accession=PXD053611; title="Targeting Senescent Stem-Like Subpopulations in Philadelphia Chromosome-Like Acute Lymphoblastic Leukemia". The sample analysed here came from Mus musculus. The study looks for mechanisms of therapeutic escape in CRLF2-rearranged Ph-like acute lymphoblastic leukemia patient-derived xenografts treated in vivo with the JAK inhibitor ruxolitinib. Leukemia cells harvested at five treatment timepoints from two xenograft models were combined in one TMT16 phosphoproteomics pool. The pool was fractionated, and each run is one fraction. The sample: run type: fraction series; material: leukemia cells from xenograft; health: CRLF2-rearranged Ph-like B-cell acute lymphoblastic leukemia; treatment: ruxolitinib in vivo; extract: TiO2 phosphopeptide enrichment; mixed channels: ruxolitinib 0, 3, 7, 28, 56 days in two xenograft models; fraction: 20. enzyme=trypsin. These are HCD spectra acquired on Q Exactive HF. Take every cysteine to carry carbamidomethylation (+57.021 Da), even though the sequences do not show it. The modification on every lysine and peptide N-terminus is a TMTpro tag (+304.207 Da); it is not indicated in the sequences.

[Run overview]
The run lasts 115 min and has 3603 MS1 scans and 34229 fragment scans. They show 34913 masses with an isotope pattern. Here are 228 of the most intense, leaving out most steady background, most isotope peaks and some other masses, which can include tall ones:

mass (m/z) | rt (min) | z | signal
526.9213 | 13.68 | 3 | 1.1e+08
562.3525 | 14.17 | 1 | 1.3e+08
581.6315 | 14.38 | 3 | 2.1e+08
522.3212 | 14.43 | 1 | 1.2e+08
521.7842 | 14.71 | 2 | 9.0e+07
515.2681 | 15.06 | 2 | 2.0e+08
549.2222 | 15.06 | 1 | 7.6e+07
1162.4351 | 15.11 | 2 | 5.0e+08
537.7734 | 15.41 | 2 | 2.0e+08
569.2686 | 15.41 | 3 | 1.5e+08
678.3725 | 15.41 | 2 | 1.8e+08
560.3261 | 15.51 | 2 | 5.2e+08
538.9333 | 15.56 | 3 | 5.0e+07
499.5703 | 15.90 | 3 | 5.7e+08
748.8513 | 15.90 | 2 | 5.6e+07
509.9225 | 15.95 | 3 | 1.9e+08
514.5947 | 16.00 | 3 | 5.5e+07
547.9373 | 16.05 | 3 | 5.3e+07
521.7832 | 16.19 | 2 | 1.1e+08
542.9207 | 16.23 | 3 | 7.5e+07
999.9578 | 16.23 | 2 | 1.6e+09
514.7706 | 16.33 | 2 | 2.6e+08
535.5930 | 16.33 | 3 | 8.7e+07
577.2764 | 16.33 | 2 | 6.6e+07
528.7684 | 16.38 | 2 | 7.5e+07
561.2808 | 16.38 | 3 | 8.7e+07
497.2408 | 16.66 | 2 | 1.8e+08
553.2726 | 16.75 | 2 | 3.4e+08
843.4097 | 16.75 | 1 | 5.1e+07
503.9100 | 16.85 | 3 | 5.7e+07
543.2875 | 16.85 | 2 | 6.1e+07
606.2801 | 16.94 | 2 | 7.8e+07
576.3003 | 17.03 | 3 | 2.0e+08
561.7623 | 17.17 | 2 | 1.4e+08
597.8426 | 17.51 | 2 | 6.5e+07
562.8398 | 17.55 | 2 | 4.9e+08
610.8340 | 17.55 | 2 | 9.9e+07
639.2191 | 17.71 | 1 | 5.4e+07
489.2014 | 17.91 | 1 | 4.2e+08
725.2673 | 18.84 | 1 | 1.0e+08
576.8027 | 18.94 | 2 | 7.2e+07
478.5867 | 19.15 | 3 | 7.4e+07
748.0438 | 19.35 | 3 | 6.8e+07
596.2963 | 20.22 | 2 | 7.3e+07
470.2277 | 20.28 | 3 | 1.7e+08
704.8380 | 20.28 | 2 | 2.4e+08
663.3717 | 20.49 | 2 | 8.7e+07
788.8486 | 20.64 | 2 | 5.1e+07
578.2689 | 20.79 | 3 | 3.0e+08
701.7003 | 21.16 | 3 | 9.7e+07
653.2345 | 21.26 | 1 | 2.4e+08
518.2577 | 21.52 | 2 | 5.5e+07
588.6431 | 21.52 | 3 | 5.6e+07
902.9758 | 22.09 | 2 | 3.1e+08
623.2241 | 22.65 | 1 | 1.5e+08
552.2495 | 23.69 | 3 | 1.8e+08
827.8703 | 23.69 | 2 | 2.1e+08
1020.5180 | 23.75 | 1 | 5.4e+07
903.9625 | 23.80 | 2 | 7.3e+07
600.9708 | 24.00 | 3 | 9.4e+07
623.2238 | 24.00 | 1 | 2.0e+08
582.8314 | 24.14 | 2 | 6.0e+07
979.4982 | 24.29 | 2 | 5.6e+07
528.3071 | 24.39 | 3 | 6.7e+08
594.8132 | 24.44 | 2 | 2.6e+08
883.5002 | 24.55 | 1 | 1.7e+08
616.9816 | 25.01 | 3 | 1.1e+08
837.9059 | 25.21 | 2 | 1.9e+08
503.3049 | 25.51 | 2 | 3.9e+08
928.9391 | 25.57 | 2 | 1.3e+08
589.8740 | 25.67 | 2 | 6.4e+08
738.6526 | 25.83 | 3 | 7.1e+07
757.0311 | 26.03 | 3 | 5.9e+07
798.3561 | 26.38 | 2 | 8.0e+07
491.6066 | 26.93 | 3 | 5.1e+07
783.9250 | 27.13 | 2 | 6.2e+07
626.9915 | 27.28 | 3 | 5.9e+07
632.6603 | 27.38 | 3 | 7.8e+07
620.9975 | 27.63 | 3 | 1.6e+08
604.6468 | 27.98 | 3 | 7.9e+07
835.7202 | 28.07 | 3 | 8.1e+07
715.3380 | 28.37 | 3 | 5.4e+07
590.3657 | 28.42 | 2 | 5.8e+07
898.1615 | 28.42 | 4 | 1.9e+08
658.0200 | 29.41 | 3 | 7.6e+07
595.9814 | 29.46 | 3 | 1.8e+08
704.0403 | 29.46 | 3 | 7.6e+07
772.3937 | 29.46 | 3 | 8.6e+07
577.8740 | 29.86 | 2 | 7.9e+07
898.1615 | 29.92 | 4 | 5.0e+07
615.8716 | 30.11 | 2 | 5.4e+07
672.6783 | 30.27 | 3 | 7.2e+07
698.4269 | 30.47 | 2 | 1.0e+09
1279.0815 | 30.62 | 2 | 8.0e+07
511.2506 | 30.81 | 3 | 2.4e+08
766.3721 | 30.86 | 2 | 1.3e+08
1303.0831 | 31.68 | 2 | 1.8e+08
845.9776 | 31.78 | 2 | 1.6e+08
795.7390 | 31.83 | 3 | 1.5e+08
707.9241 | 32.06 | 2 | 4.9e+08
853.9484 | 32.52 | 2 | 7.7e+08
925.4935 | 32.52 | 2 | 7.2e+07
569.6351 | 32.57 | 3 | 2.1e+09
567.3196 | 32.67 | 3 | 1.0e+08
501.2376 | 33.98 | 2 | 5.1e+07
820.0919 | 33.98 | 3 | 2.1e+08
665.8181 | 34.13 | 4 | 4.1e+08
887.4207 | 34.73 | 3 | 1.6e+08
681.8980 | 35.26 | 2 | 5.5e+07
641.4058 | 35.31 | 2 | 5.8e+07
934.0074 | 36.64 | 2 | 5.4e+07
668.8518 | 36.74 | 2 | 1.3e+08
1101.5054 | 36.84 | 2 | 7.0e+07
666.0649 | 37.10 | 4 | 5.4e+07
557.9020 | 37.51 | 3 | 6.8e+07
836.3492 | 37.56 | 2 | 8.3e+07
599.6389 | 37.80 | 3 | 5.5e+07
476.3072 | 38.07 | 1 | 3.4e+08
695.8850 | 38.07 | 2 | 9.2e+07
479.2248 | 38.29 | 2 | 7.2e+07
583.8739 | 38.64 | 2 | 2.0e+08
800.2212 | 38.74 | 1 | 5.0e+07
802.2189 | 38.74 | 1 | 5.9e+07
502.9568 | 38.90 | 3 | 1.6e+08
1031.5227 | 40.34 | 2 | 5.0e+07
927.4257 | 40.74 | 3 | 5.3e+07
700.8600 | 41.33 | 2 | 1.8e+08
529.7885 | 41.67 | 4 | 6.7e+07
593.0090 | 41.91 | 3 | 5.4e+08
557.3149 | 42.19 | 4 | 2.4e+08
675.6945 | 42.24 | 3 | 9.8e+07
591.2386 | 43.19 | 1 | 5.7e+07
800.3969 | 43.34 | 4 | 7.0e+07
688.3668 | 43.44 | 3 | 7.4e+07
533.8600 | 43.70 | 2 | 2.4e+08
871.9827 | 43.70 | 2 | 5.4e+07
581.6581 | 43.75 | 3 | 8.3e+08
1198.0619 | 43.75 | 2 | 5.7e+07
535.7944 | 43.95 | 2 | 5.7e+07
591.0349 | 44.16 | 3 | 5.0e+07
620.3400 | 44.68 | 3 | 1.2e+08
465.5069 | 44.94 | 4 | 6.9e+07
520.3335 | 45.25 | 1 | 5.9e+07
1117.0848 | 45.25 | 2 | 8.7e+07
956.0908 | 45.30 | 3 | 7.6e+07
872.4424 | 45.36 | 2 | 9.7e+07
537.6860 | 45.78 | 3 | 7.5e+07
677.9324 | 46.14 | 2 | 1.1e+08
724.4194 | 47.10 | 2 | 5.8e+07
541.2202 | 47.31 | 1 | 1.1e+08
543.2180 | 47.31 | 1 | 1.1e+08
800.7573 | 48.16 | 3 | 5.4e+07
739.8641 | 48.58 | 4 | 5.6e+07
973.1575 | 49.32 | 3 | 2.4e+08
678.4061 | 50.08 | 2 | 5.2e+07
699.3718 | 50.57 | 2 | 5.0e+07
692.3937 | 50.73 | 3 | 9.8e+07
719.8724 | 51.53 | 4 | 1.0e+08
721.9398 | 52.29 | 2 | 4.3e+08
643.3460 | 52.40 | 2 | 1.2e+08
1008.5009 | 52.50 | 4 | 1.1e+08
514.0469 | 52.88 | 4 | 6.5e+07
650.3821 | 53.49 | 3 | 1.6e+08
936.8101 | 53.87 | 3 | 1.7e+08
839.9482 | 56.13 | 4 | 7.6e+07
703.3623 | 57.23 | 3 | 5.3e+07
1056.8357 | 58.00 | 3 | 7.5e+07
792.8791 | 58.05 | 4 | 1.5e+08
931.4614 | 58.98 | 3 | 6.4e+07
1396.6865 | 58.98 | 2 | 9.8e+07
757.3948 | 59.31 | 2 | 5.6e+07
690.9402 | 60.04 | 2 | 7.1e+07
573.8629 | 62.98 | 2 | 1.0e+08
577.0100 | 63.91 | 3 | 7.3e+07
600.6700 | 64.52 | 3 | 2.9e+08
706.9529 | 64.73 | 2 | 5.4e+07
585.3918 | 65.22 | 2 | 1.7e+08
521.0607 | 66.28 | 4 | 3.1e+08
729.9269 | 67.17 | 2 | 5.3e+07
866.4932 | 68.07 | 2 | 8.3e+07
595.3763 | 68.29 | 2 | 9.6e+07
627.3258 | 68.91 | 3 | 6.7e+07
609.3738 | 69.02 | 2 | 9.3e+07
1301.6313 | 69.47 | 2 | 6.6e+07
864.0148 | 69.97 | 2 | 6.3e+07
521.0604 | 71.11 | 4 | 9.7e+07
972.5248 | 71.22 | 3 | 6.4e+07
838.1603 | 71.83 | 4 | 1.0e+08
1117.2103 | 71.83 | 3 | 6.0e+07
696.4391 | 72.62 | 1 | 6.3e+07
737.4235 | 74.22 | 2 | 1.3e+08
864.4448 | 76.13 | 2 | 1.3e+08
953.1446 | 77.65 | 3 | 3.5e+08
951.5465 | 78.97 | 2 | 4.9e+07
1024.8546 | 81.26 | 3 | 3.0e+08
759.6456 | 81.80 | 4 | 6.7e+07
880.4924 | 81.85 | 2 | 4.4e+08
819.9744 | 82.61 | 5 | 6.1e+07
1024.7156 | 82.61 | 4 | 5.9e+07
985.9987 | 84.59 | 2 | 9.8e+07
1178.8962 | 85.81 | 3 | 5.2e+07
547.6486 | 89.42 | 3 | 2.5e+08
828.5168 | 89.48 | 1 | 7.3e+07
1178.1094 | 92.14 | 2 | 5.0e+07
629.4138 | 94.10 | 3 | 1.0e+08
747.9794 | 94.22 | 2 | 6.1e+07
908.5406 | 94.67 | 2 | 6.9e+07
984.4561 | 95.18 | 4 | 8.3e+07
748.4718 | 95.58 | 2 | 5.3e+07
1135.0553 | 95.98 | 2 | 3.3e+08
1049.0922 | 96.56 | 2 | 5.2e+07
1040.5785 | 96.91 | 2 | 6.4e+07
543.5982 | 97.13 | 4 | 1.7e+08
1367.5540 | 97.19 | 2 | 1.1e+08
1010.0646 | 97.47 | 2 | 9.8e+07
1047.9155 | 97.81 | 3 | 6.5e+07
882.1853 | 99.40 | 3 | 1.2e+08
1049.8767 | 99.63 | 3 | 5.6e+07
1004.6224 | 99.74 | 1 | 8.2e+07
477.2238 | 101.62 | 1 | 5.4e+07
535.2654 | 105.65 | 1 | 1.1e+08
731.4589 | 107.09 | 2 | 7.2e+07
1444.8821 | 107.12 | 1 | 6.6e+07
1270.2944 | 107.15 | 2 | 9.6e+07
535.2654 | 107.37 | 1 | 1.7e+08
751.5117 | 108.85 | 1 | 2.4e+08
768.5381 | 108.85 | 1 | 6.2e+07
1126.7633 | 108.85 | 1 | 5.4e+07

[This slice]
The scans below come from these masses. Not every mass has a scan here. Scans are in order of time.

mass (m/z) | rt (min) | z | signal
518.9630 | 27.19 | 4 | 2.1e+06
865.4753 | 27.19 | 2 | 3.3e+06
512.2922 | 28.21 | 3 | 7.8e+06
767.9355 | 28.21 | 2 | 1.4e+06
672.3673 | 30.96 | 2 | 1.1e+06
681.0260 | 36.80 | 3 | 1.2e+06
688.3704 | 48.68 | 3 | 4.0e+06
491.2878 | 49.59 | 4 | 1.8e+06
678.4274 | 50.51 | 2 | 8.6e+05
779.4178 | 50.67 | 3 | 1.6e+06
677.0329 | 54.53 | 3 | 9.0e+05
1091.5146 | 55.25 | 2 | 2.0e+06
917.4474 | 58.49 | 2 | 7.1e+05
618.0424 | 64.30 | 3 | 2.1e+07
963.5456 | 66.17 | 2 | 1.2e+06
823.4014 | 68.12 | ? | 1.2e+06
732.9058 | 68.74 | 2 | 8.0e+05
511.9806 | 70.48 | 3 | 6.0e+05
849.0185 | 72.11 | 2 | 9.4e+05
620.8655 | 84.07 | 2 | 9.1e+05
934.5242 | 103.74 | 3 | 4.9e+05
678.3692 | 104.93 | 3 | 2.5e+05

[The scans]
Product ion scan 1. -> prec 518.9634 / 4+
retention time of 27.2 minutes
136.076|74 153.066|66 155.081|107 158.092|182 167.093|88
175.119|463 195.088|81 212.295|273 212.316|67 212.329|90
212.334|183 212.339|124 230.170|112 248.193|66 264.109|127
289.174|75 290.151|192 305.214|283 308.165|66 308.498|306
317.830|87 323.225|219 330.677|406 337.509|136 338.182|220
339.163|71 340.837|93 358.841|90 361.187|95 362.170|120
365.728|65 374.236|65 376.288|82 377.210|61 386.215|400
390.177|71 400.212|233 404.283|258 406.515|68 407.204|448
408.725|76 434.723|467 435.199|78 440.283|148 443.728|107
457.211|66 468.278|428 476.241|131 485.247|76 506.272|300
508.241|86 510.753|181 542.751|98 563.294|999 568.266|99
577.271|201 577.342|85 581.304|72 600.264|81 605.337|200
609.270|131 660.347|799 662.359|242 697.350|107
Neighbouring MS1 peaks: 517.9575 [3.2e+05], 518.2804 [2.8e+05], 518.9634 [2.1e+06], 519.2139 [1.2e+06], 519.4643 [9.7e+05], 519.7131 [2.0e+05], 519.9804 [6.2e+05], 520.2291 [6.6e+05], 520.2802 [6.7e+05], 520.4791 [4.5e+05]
Fragment ions: y1 +R 175.119, y2 +Y 338.182, b1 +Y 468.278, b2 +H 605.337, b3 +G 662.359, b4++ +H 400.212, y1-NH3 158.092, y3-H3PO4 407.204, y4-H3PO4 506.272, y5-H3PO4 563.294, y6-H3PO4 660.347, y6-H3PO4++ 330.677, b5-H3PO4++ 434.723, b6-H3PO4++ 508.241, b8-H3PO4++ 609.270, a1 440.283, a2 577.342, int. PG 155.081, int. HG-CO 167.093, int. HG 195.088, imm. Y 136.076, whole tag 305.214
First choice: YHGHS[Phospho]M[Oxidation]SDPGVS[Phospho]YR
Confidence in the match: strong
Competing matches: YHGHSM[Oxidation]S[Phospho]DPGVS[Phospho]YR (very weak)

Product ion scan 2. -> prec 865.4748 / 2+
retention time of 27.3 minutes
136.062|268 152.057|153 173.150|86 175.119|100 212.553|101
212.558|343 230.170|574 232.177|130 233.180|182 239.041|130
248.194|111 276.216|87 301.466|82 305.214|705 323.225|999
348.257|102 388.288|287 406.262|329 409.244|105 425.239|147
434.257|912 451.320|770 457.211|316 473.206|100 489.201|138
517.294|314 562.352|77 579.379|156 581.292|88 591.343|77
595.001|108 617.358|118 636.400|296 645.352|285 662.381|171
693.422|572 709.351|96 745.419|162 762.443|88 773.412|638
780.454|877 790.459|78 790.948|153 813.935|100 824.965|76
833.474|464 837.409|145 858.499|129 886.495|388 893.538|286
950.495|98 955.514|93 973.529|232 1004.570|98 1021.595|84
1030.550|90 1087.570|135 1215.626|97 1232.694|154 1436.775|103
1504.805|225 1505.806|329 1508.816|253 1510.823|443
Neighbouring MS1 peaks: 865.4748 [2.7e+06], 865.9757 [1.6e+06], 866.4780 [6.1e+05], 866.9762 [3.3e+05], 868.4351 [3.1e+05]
Fragment ions: y1 +K 451.320, y2 +Q 579.379, y3 +G 636.400, y4 +G 693.422, y5 +S 780.454, y6 +L 893.538, y7 +Q 1021.595, b1 +E 434.257, b2 +M[Oxidation] 581.292, b3 +Q 709.351, b4 +Q 837.409, b5 +L 950.495, y2-NH3 562.352, y5-H2O 762.443, y7-NH3 1004.570, y9-CH4SO 1232.694, b2-CH4SO 517.294, b3-CH4SO 645.352, b4-CH4SO 773.412, b5-CH4SO 886.495, b6-CH4SO 973.529, b7-CH4SO 1030.550, b8-CH4SO 1087.570, b9-CH4SO 1215.626, a1 406.262, parent-CH4SO++ 833.474, whole tag 305.214
First choice: EM[Oxidation]QQLSGGQK
Confidence in the match: very strong
Competing matches: -

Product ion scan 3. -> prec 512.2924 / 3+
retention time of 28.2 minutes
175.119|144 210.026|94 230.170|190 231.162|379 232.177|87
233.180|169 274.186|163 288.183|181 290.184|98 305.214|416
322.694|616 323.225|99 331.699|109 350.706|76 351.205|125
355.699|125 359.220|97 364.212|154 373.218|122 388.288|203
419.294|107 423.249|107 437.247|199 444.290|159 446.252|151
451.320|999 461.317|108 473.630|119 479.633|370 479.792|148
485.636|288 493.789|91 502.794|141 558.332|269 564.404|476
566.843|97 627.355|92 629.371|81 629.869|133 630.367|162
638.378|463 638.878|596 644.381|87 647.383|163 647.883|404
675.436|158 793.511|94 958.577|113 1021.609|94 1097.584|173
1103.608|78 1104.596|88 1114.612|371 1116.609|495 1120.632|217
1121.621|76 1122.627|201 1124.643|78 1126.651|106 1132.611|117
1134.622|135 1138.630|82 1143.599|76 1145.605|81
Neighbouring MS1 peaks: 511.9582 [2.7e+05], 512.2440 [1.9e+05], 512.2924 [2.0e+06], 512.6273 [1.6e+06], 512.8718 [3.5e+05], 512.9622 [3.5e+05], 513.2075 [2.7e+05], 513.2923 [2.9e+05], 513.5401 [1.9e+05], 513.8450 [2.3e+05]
Fragment ions: y1 +K 451.320, y2 +L 564.404, y4 +TQ 793.511, b1 +R 461.317, b1++ 231.162, b2++ +N 288.183, y3-NH3 675.436, b2-NH3 558.332, b3-H3PO4 644.381, b3-H3PO4++ 322.694, b4-H3PO4++ 373.218, b5-H3PO4++ 437.247, b6-H3PO4++ 493.789, parent-H3PO4+++ 479.633, whole tag 305.214
First choice: RNS[Phospho]TQLK
Confidence in the match: very strong
Competing matches: -

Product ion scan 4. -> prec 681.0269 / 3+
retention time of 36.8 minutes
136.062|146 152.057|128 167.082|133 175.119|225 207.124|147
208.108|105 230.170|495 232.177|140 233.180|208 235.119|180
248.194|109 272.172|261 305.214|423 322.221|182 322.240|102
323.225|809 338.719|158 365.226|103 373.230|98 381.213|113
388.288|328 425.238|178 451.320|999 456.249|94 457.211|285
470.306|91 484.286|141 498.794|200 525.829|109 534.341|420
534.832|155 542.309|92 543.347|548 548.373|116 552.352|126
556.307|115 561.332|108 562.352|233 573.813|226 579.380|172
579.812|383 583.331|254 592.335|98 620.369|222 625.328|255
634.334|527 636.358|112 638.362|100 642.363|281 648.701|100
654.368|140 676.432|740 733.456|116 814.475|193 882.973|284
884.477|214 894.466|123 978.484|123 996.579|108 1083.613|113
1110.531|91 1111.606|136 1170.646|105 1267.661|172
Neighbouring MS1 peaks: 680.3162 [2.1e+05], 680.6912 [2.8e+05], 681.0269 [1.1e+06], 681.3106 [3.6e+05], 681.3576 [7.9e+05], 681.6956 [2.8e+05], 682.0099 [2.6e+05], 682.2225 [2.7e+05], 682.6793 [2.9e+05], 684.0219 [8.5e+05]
Fragment ions: -
First choice: no reliable match

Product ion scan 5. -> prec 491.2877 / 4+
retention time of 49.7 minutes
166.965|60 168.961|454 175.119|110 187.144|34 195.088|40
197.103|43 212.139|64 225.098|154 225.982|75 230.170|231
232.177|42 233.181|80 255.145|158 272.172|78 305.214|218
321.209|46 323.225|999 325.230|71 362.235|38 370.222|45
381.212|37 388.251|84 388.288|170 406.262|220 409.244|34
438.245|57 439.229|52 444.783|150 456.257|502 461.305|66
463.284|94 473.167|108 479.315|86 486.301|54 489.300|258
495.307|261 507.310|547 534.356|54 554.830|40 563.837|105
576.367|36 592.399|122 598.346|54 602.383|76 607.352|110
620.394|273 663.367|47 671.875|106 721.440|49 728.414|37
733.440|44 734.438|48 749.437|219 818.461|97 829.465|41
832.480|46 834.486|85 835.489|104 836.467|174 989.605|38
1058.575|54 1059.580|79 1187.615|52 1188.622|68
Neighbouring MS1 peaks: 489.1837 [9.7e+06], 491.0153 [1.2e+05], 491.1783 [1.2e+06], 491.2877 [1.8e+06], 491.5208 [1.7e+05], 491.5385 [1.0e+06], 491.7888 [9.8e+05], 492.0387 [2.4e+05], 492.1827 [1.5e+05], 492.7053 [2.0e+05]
Fragment ions: y1 +R 175.119, y2 +P 272.172, y4 +PS 456.257, y5++ +K 444.783, y6 +T 989.605, y6++ 495.307, y7++ +H 563.837, y8++ +S 607.352, y9++ +E 671.875, y10++ +I 728.414, b1 +T 406.262, b2 +T 507.310, b3 +I 620.394, b4 +E 749.437, b5 +S 836.467, y2-NH3 255.145, y4-H2O 438.245, y4-NH3 439.229, y6-H2O++ 486.301, y7-H2O++ 554.830, y8-H2O++ 598.346, y9-NH3++ 663.367, b2-H2O 489.300, b3-H2O 602.383, b5-H2O 818.461, a2 479.315, a3 592.399, a4 721.440, int. SH-CO 197.103, int. SH 225.098, int. TK 534.356, whole tag 305.214
First choice: TTIESHTKPSPR
Confidence in the match: very strong
Competing matches: -

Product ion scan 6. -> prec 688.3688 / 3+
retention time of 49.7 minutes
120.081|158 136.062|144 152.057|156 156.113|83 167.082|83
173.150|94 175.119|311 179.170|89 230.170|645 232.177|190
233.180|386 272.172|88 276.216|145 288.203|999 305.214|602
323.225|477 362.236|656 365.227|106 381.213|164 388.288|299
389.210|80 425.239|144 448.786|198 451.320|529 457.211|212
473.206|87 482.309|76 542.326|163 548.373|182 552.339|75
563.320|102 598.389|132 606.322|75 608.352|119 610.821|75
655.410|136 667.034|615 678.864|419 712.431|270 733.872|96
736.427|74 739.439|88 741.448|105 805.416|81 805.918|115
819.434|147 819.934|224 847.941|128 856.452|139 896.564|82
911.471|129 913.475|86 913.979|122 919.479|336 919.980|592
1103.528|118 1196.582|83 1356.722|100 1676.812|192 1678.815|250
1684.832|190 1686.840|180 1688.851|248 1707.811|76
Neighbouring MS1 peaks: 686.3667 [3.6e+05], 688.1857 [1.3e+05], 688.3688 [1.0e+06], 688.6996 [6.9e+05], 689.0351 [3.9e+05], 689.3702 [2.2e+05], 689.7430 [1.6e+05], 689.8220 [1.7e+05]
Fragment ions: -
First choice: no reliable match

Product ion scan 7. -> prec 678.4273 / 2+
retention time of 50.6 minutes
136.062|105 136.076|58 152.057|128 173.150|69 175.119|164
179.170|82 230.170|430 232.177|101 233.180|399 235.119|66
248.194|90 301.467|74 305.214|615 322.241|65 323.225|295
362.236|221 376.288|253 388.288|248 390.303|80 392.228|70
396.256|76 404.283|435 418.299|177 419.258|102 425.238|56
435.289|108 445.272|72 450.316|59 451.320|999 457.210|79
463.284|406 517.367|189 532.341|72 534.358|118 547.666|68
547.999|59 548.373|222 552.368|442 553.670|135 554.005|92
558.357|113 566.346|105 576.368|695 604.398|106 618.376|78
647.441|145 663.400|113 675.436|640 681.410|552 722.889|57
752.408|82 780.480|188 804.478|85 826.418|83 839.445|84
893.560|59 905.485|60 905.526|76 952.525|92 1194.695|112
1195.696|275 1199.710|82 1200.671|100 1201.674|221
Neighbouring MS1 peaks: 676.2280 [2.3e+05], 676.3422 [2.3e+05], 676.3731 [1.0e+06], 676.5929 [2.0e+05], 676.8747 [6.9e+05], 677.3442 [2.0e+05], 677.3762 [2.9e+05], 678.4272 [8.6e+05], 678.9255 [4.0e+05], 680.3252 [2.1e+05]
Fragment ions: y1 +K 451.320, y2 +T 552.368, y3 +Q[Deamidated] 681.410, y4 +V 780.480, y5 +L 893.560, b1 +G 362.236, b2 +T 463.284, b3 +L 576.368, b4 +V 675.436, b5 +Q[Deamidated] 804.478, b6 +T 905.526, y2-H2O 534.358, y3-H2O 663.400, b2-H2O 445.272, b3-H2O 558.357, a2 435.289, a3 548.373, a4 647.441, whole tag 305.214
First choice: GTLVQ[Deamidated]TK
Confidence in the match: very strong
Competing matches: -

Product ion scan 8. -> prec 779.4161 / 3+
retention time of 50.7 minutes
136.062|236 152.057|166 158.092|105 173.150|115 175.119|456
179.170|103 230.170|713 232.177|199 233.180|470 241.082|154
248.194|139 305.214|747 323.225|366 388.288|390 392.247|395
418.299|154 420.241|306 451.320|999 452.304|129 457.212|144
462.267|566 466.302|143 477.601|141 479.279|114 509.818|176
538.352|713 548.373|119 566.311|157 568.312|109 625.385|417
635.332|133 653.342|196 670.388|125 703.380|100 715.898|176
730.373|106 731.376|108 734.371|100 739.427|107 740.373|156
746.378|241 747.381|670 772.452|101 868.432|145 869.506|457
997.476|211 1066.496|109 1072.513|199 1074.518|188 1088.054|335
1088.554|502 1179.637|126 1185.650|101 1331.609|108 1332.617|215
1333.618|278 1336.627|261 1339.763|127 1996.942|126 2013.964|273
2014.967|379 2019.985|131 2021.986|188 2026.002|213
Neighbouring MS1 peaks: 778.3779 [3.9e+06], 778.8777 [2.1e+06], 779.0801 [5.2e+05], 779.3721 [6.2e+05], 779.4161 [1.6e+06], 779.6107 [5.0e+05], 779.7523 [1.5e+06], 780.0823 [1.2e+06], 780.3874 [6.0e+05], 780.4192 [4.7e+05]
Fragment ions: y1 +K 451.320, y2 +S 538.352, y3 +S 625.385, y4 +F 772.452, y5 +P 869.506, y9 1339.763, y9++ 670.388, b1 +S 392.247, b2 +S 479.279, b3 +S 566.311, b4 +S 653.342, b5 +S 740.373, b6 +Q 868.432, b7 +E 997.476, b11++ 734.371, b4-H2O 635.332, b8-H2O 1066.496, whole tag 305.214
First choice: SSSSSQESLNRPFSSK
Confidence in the match: very strong
Competing matches: -

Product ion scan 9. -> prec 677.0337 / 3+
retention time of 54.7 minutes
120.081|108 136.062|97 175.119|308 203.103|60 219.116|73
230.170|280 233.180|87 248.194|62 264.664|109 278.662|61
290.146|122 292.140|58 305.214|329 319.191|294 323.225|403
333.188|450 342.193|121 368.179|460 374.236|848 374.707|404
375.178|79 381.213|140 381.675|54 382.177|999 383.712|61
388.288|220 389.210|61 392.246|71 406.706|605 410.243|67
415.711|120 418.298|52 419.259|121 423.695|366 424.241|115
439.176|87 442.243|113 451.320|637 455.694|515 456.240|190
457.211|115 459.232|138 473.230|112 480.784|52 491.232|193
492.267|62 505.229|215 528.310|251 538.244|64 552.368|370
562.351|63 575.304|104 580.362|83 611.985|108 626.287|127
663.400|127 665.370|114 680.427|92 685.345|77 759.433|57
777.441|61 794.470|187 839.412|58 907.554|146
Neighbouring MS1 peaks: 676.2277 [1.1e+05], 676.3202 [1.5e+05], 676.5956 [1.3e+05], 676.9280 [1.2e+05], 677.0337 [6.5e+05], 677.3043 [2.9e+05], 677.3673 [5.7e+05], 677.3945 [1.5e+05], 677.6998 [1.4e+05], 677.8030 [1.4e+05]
Fragment ions: y1 +K 451.320, y2 +T 552.368, y3 +Q 680.427, y4 +N 794.470, y5 +L 907.554, b3 +S[Phospho]PG 626.287, b4++ +H 382.177, b5++ +M[Oxidation] 455.694, b6++ +V 505.229, y3-NH3 663.400, y4-NH3 777.441, b3-H3PO4 528.310, b4-H3PO4 665.370, b4-H3PO4++ 333.188, b5-H3PO4++ 406.706, b6-H3PO4++ 456.240, int. PGH 292.140, int. PGHM[Oxidation] 439.176, int. PGHM[Oxidation]V 538.244, whole tag 305.214
First choice: S[Phospho]PGHM[Oxidation]VILNQTK
Confidence in the match: very strong
Competing matches: -

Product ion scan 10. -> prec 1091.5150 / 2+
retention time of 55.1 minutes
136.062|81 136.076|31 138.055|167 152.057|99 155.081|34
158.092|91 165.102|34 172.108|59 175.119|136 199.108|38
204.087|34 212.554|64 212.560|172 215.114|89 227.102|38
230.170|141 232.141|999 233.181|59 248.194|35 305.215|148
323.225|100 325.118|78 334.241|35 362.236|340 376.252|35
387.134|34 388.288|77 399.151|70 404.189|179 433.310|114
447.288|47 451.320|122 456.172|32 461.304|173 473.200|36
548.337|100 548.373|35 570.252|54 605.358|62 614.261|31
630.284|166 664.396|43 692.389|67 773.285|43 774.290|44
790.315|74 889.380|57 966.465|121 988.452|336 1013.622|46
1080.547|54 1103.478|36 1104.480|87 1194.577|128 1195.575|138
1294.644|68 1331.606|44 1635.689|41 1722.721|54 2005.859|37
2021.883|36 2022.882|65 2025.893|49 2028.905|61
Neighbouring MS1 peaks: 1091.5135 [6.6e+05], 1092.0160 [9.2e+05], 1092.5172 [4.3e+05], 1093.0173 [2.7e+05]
Fragment ions: y1 +R 175.119, y2 +G 232.141, y4 +GD 404.189, y6 +PE 630.284, y7 +C 790.315, y8 +V 889.380, y9 +V 988.452, y10 +D 1103.478, b1 +G 362.236, b2 +V 461.304, b3 +S 548.337, b4 +G 605.358, b5 +S 692.389, b7 +CN 966.465, b9 +ID 1194.577, y1-NH3 158.092, y2-NH3 215.114, y7-NH3 773.285, a1 334.241, a2 433.310, a5 664.396, int. PE-CO 199.108, int. PE 227.102, int. CPE 387.134, int. PEGD 399.151, int. PEGDG 456.172, whole tag 305.215, b9 13C 1195.575
First choice: GVSGSCNIDVVCPEGDGR
Confidence in the match: very strong
Competing matches: -

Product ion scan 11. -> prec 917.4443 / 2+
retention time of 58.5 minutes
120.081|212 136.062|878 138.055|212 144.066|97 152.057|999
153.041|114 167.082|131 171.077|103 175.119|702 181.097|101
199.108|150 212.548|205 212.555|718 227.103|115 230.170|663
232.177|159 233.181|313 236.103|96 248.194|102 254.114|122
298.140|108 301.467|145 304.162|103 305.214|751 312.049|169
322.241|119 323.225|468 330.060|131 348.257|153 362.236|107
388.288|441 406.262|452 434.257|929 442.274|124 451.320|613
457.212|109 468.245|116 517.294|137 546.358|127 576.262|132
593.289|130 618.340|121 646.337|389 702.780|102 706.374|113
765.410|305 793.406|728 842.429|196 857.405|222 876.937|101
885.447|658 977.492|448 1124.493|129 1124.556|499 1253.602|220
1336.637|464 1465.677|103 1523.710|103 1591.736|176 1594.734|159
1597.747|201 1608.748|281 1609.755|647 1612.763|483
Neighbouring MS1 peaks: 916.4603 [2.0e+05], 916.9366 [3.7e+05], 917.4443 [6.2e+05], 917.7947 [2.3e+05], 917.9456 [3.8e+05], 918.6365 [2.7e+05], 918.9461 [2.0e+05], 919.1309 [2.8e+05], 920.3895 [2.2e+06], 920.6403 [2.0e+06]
Fragment ions: y1 +R 175.119, y2 +E 304.162, y5 +TST 593.289, y6 +L 706.374, y7 +S 793.406, y9 +PS 977.492, y10 +F 1124.556, y11 +E 1253.602, b1 +E 434.257, b4 +M[Oxidation]EF 857.405, y5-NH3 576.262, y12-CH4SO 1336.637, b2-CH4SO 517.294, b3-CH4SO 646.337, a1 406.262, parent-CH4SO++ 885.447, imm. F 120.081, whole tag 305.214
First choice: EM[Oxidation]EFPSSLTSTER
Confidence in the match: very strong
Competing matches: -

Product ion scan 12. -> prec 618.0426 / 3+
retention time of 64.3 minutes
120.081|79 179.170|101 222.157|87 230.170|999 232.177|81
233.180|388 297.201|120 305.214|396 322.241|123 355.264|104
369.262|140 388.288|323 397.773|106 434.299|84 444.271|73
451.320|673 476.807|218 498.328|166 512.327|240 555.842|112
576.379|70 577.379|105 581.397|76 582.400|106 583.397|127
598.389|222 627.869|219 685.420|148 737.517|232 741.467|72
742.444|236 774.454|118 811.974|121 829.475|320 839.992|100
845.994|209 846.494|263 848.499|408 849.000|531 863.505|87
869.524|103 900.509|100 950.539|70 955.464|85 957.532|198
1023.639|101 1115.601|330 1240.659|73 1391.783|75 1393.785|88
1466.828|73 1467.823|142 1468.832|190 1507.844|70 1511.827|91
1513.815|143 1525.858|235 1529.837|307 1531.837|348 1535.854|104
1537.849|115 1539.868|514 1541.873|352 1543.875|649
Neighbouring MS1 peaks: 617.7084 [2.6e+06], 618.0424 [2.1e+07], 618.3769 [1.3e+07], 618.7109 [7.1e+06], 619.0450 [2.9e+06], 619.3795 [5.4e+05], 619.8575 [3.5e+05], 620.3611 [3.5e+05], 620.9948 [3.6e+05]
Fragment ions: y1 +K 451.320, y3 +FS 685.420, y5 +QS 900.509, y8 +GAS 1115.601, b1 +K 737.517, b1++ 369.262, b2++ +G 397.773, b4++ +AS 476.807, imm. F 120.081, whole tag 305.214
First choice: KGASQSFSK
Confidence in the match: strong
Competing matches: KGASQSSFK (very weak)

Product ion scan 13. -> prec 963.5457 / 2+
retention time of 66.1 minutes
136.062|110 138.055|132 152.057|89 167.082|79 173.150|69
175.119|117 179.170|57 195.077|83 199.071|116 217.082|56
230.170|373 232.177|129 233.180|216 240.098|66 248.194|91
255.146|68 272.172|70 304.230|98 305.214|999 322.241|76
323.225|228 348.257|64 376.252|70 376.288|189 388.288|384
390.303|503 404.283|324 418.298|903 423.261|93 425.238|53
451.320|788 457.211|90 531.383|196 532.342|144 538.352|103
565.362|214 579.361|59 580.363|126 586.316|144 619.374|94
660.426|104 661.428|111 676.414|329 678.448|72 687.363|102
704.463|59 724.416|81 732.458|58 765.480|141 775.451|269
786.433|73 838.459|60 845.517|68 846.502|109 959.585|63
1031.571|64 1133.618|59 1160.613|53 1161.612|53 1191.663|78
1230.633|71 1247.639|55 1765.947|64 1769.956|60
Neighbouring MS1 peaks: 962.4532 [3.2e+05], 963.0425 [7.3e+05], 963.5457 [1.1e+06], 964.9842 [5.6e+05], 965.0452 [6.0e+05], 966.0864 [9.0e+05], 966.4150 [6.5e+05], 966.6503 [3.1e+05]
Fragment ions: y1 +K 451.320, y2 +N 565.362, y3 +L 678.448, b1 +L 418.298, b2 +I 531.383, b7 1133.618, b8-H2O 1230.633, a1 390.303, whole tag 305.214
First choice: LIHARGT[Phospho]N[Deamidated]LNK
Confidence in the match: weak
Competing matches: LIHARGT[Phospho]NLNK isolated at M+1 (very weak); FREFFESNIK isolated at M+1 (very weak)

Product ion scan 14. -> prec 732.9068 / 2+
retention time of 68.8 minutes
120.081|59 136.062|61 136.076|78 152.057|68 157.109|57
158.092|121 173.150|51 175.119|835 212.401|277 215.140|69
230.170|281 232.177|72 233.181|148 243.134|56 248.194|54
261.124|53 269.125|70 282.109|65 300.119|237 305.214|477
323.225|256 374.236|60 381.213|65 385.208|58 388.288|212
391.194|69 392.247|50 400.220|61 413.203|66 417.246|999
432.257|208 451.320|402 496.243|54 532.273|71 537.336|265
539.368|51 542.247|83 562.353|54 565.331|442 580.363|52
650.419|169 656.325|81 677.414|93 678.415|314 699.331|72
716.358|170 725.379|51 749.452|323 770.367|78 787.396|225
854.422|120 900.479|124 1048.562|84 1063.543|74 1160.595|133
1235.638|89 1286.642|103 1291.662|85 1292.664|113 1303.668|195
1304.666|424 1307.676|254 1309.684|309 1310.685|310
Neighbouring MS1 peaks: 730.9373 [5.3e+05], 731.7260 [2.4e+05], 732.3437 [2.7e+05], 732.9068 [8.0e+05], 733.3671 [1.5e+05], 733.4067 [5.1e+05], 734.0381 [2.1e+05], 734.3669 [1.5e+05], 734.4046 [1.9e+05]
Fragment ions: y1 +R 175.119, y3 +LE 417.246, y4 +D 532.273, y6 +PS 716.358, y7 +A 787.396, y8 +I 900.479, y9 +Y 1063.543, b2 +PY 565.331, b3 +I 678.415, b4 +A 749.452, b7 +PSD 1048.562, y1-H2O 157.109, y1-NH3 158.092, y3-NH3 400.220, y6-NH3 699.331, y7-NH3 770.367, a2 537.336, a3 650.419, int. LE-CO 215.140, int. LE 243.134, int. PSD-H2O 282.109, int. PSD 300.119, int. PSDL 413.203, int. PSDLE 542.247, imm. Y 136.076, whole tag 305.214
First choice: PYIAPSDLER
Confidence in the match: very strong
Competing matches: -

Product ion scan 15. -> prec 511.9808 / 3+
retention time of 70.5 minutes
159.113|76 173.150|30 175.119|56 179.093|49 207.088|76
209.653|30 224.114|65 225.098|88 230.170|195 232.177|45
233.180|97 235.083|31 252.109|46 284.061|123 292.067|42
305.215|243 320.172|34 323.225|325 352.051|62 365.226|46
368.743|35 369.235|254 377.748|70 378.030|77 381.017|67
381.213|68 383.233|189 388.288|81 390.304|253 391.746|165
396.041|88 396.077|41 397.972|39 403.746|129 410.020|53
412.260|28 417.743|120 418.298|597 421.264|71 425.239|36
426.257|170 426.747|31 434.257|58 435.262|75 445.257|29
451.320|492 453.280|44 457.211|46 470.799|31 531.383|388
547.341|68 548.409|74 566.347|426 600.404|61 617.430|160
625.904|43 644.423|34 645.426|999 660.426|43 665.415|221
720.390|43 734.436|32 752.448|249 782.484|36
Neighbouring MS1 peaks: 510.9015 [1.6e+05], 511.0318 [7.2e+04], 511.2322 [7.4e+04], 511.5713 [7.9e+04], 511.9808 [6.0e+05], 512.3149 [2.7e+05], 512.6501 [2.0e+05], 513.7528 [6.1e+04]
Fragment ions: y1 +K 451.320, y2 +D 566.347, y3 +V 665.415, y4 +S 752.448, y5++ +H 445.257, b1 +I 418.298, b2 +L 531.383, b3 +N 645.426, b4 +H 782.484, b4++ 391.746, b5++ +S 435.262, y4-H2O 734.436, b4-NH3++ 383.233, b5-H2O++ 426.257, b5-NH3++ 426.747, a1 390.304, a3 617.430, int. HS-H2O 207.088, int. NH-CO 224.114, int. HS 225.098, int. NH 252.109, whole tag 305.215
First choice: ILNHSVDK
Confidence in the match: very strong
Competing matches: -

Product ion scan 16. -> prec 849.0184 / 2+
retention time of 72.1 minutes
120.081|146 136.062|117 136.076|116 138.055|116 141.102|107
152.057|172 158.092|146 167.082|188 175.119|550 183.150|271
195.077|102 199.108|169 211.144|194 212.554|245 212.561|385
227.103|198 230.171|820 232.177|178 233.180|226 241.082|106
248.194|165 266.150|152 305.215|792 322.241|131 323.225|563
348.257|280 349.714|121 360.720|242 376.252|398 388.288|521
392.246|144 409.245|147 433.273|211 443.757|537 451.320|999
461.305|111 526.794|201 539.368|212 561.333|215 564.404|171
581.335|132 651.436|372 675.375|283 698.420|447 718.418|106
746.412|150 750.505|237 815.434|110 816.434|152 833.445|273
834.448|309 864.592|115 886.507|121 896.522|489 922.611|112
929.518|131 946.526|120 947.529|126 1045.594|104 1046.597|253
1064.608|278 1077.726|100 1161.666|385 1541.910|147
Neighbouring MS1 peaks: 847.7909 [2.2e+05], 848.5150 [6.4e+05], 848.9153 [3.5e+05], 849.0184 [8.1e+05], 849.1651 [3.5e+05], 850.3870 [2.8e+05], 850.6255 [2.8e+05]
Fragment ions: y1 +K 451.320, y2 +L 564.404, y3 +S 651.436, y4 +V 750.505, b1 +A 376.252, b2 +G 433.273, b3 +Q 561.333, b4 +N 675.375, b5 +A 746.412, b6 +S 833.445, b7 +I 946.526, b8 +V 1045.594, b6-H2O 815.434, a1 348.257, a5 718.418, whole tag 305.215, b6-H2O 13C 816.434, b6 13C 834.448, b7 13C 947.529, b8 13C 1046.597
First choice: AGQNASIVSLK isolated at M+1
Confidence in the match: very strong
Competing matches: -

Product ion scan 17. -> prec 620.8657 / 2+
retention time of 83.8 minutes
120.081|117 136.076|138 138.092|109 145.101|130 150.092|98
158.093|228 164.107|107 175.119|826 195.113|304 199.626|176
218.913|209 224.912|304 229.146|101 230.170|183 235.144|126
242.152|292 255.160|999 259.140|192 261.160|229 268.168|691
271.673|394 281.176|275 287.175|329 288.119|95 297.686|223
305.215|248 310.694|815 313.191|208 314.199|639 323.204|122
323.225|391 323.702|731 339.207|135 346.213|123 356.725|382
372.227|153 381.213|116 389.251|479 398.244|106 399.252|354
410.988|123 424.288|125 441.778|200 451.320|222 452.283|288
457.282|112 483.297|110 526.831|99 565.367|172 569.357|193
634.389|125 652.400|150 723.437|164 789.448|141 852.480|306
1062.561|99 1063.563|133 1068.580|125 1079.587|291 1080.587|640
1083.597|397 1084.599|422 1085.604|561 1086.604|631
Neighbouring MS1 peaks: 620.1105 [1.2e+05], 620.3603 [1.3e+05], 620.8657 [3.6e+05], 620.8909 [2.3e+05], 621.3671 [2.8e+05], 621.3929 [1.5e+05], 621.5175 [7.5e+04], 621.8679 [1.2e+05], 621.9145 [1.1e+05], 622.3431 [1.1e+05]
Fragment ions: y1 +R 175.119, y3 +LT 389.251, y7 789.448, b1 +F 452.283, b2 +L 565.367, b3 +S 652.400, b4 +A 723.437, b5 +E 852.480, y1-NH3 158.093, y2-NH3 259.140, y3-NH3 372.227, b3-H2O 634.389, a1 424.288, imm. F 120.081, whole tag 305.215
First choice: FLSAELTR
Confidence in the match: very strong
Competing matches: -

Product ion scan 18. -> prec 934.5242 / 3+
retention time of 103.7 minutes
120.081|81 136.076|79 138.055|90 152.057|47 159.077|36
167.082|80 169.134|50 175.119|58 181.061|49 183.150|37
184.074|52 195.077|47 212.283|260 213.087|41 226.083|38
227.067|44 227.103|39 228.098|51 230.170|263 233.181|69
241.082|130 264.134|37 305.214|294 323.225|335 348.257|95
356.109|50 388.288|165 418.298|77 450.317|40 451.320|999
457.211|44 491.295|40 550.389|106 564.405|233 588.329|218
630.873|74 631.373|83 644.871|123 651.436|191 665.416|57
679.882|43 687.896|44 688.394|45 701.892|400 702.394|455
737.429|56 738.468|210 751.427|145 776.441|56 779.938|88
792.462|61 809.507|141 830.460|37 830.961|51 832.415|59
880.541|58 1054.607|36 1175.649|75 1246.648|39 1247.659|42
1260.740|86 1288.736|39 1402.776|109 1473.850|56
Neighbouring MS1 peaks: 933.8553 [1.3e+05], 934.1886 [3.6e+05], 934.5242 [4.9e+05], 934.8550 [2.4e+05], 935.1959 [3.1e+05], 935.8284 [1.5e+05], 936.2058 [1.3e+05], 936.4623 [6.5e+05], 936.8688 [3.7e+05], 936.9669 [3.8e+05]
Fragment ions: y1 +K 451.320, y2 +L 564.405, y3 +S 651.436, y4 +S 738.468, y5 +A 809.507, y6 +A 880.541, y8 +SS 1054.607, b1 +W 491.295, b3 +RE 776.441, b7 1175.649, b7++ 588.329, b8 +L 1288.736, b8++ 644.871, b9 +N 1402.776, b9++ 701.892, b10++ +V 751.427, b11++ +G 779.938, b12++ +T 830.460, a8 1260.740, int. GT 159.077, whole tag 305.214, b9++ 13C 702.394, b12++ 13C 830.961
First choice: WRELATNLNVGTSSSAASSLK isolated at M+1
Confidence in the match: very strong
Competing matches: -

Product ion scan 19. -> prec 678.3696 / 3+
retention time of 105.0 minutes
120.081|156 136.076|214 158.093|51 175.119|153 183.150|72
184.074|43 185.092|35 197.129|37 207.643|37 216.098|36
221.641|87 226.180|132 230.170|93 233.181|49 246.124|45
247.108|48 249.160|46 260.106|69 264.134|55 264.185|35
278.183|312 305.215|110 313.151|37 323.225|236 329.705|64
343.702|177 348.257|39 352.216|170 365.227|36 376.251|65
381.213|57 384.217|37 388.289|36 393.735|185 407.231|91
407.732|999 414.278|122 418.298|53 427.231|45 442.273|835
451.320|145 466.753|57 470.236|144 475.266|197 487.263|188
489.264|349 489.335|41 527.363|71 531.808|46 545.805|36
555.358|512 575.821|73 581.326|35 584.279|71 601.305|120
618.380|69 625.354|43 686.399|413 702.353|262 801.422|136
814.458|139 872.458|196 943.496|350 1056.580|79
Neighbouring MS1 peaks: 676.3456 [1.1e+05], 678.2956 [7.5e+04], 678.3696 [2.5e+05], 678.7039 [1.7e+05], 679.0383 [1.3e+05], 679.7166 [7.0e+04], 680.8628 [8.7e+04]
Fragment ions: y1 +R 175.119, y4 +PSQ 487.263, y5 +N 601.305, y6 +T 702.353, y7 +V 801.422, y8 +A 872.458, y9 +A 943.496, y10 +I 1056.580, b1 +H 442.273, b1++ 221.641, b2 +I 555.358, b2++ 278.183, b3 +M 686.399, b3++ 343.702, b4 +Q 814.458, b4++ 407.732, b5++ +Y 489.264, b6++ +I 545.805, b7++ +A 581.326, y1-NH3 158.093, y4-NH3 470.236, y5-NH3 584.279, a1 414.278, a2 527.363, int. PS 185.092, int. TN 216.098, int. MQ 260.106, int. TNP 313.151, imm. Y 136.076, whole tag 305.215
First choice: HIMQYIAAVTNPSQR
Confidence in the match: very strong
Competing matches: -

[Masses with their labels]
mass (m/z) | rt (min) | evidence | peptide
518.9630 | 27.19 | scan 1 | YHGHS[Phospho]M[Oxidation]SDPGVS[Phospho]YR (site uncertain)
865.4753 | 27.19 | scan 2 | EM[Oxidation]QQLSGGQK
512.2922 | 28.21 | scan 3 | RNS[Phospho]TQLK
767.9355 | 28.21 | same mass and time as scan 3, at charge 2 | RNS[Phospho]TQLK
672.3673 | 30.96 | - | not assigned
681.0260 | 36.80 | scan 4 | not assigned
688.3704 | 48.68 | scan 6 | not assigned
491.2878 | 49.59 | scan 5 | TTIESHTKPSPR
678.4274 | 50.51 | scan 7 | GTLVQ[Deamidated]TK
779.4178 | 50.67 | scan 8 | SSSSSQESLNRPFSSK
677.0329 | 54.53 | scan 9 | S[Phospho]PGHM[Oxidation]VILNQTK
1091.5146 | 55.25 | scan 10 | GVSGSCNIDVVCPEGDGR
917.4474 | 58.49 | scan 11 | EM[Oxidation]EFPSSLTSTER
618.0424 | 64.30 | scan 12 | KGASQSFSK
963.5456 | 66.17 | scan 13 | LIHARGT[Phospho]N[Deamidated]LNK (uncertain)
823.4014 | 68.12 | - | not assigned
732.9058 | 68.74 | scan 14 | PYIAPSDLER
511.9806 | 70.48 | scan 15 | ILNHSVDK
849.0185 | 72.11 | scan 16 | AGQNASIVSLK isolated at M+1
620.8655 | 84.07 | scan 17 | FLSAELTR
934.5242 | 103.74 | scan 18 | WRELATNLNVGTSSSAASSLK isolated at M+1
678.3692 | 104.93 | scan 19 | HIMQYIAAVTNPSQR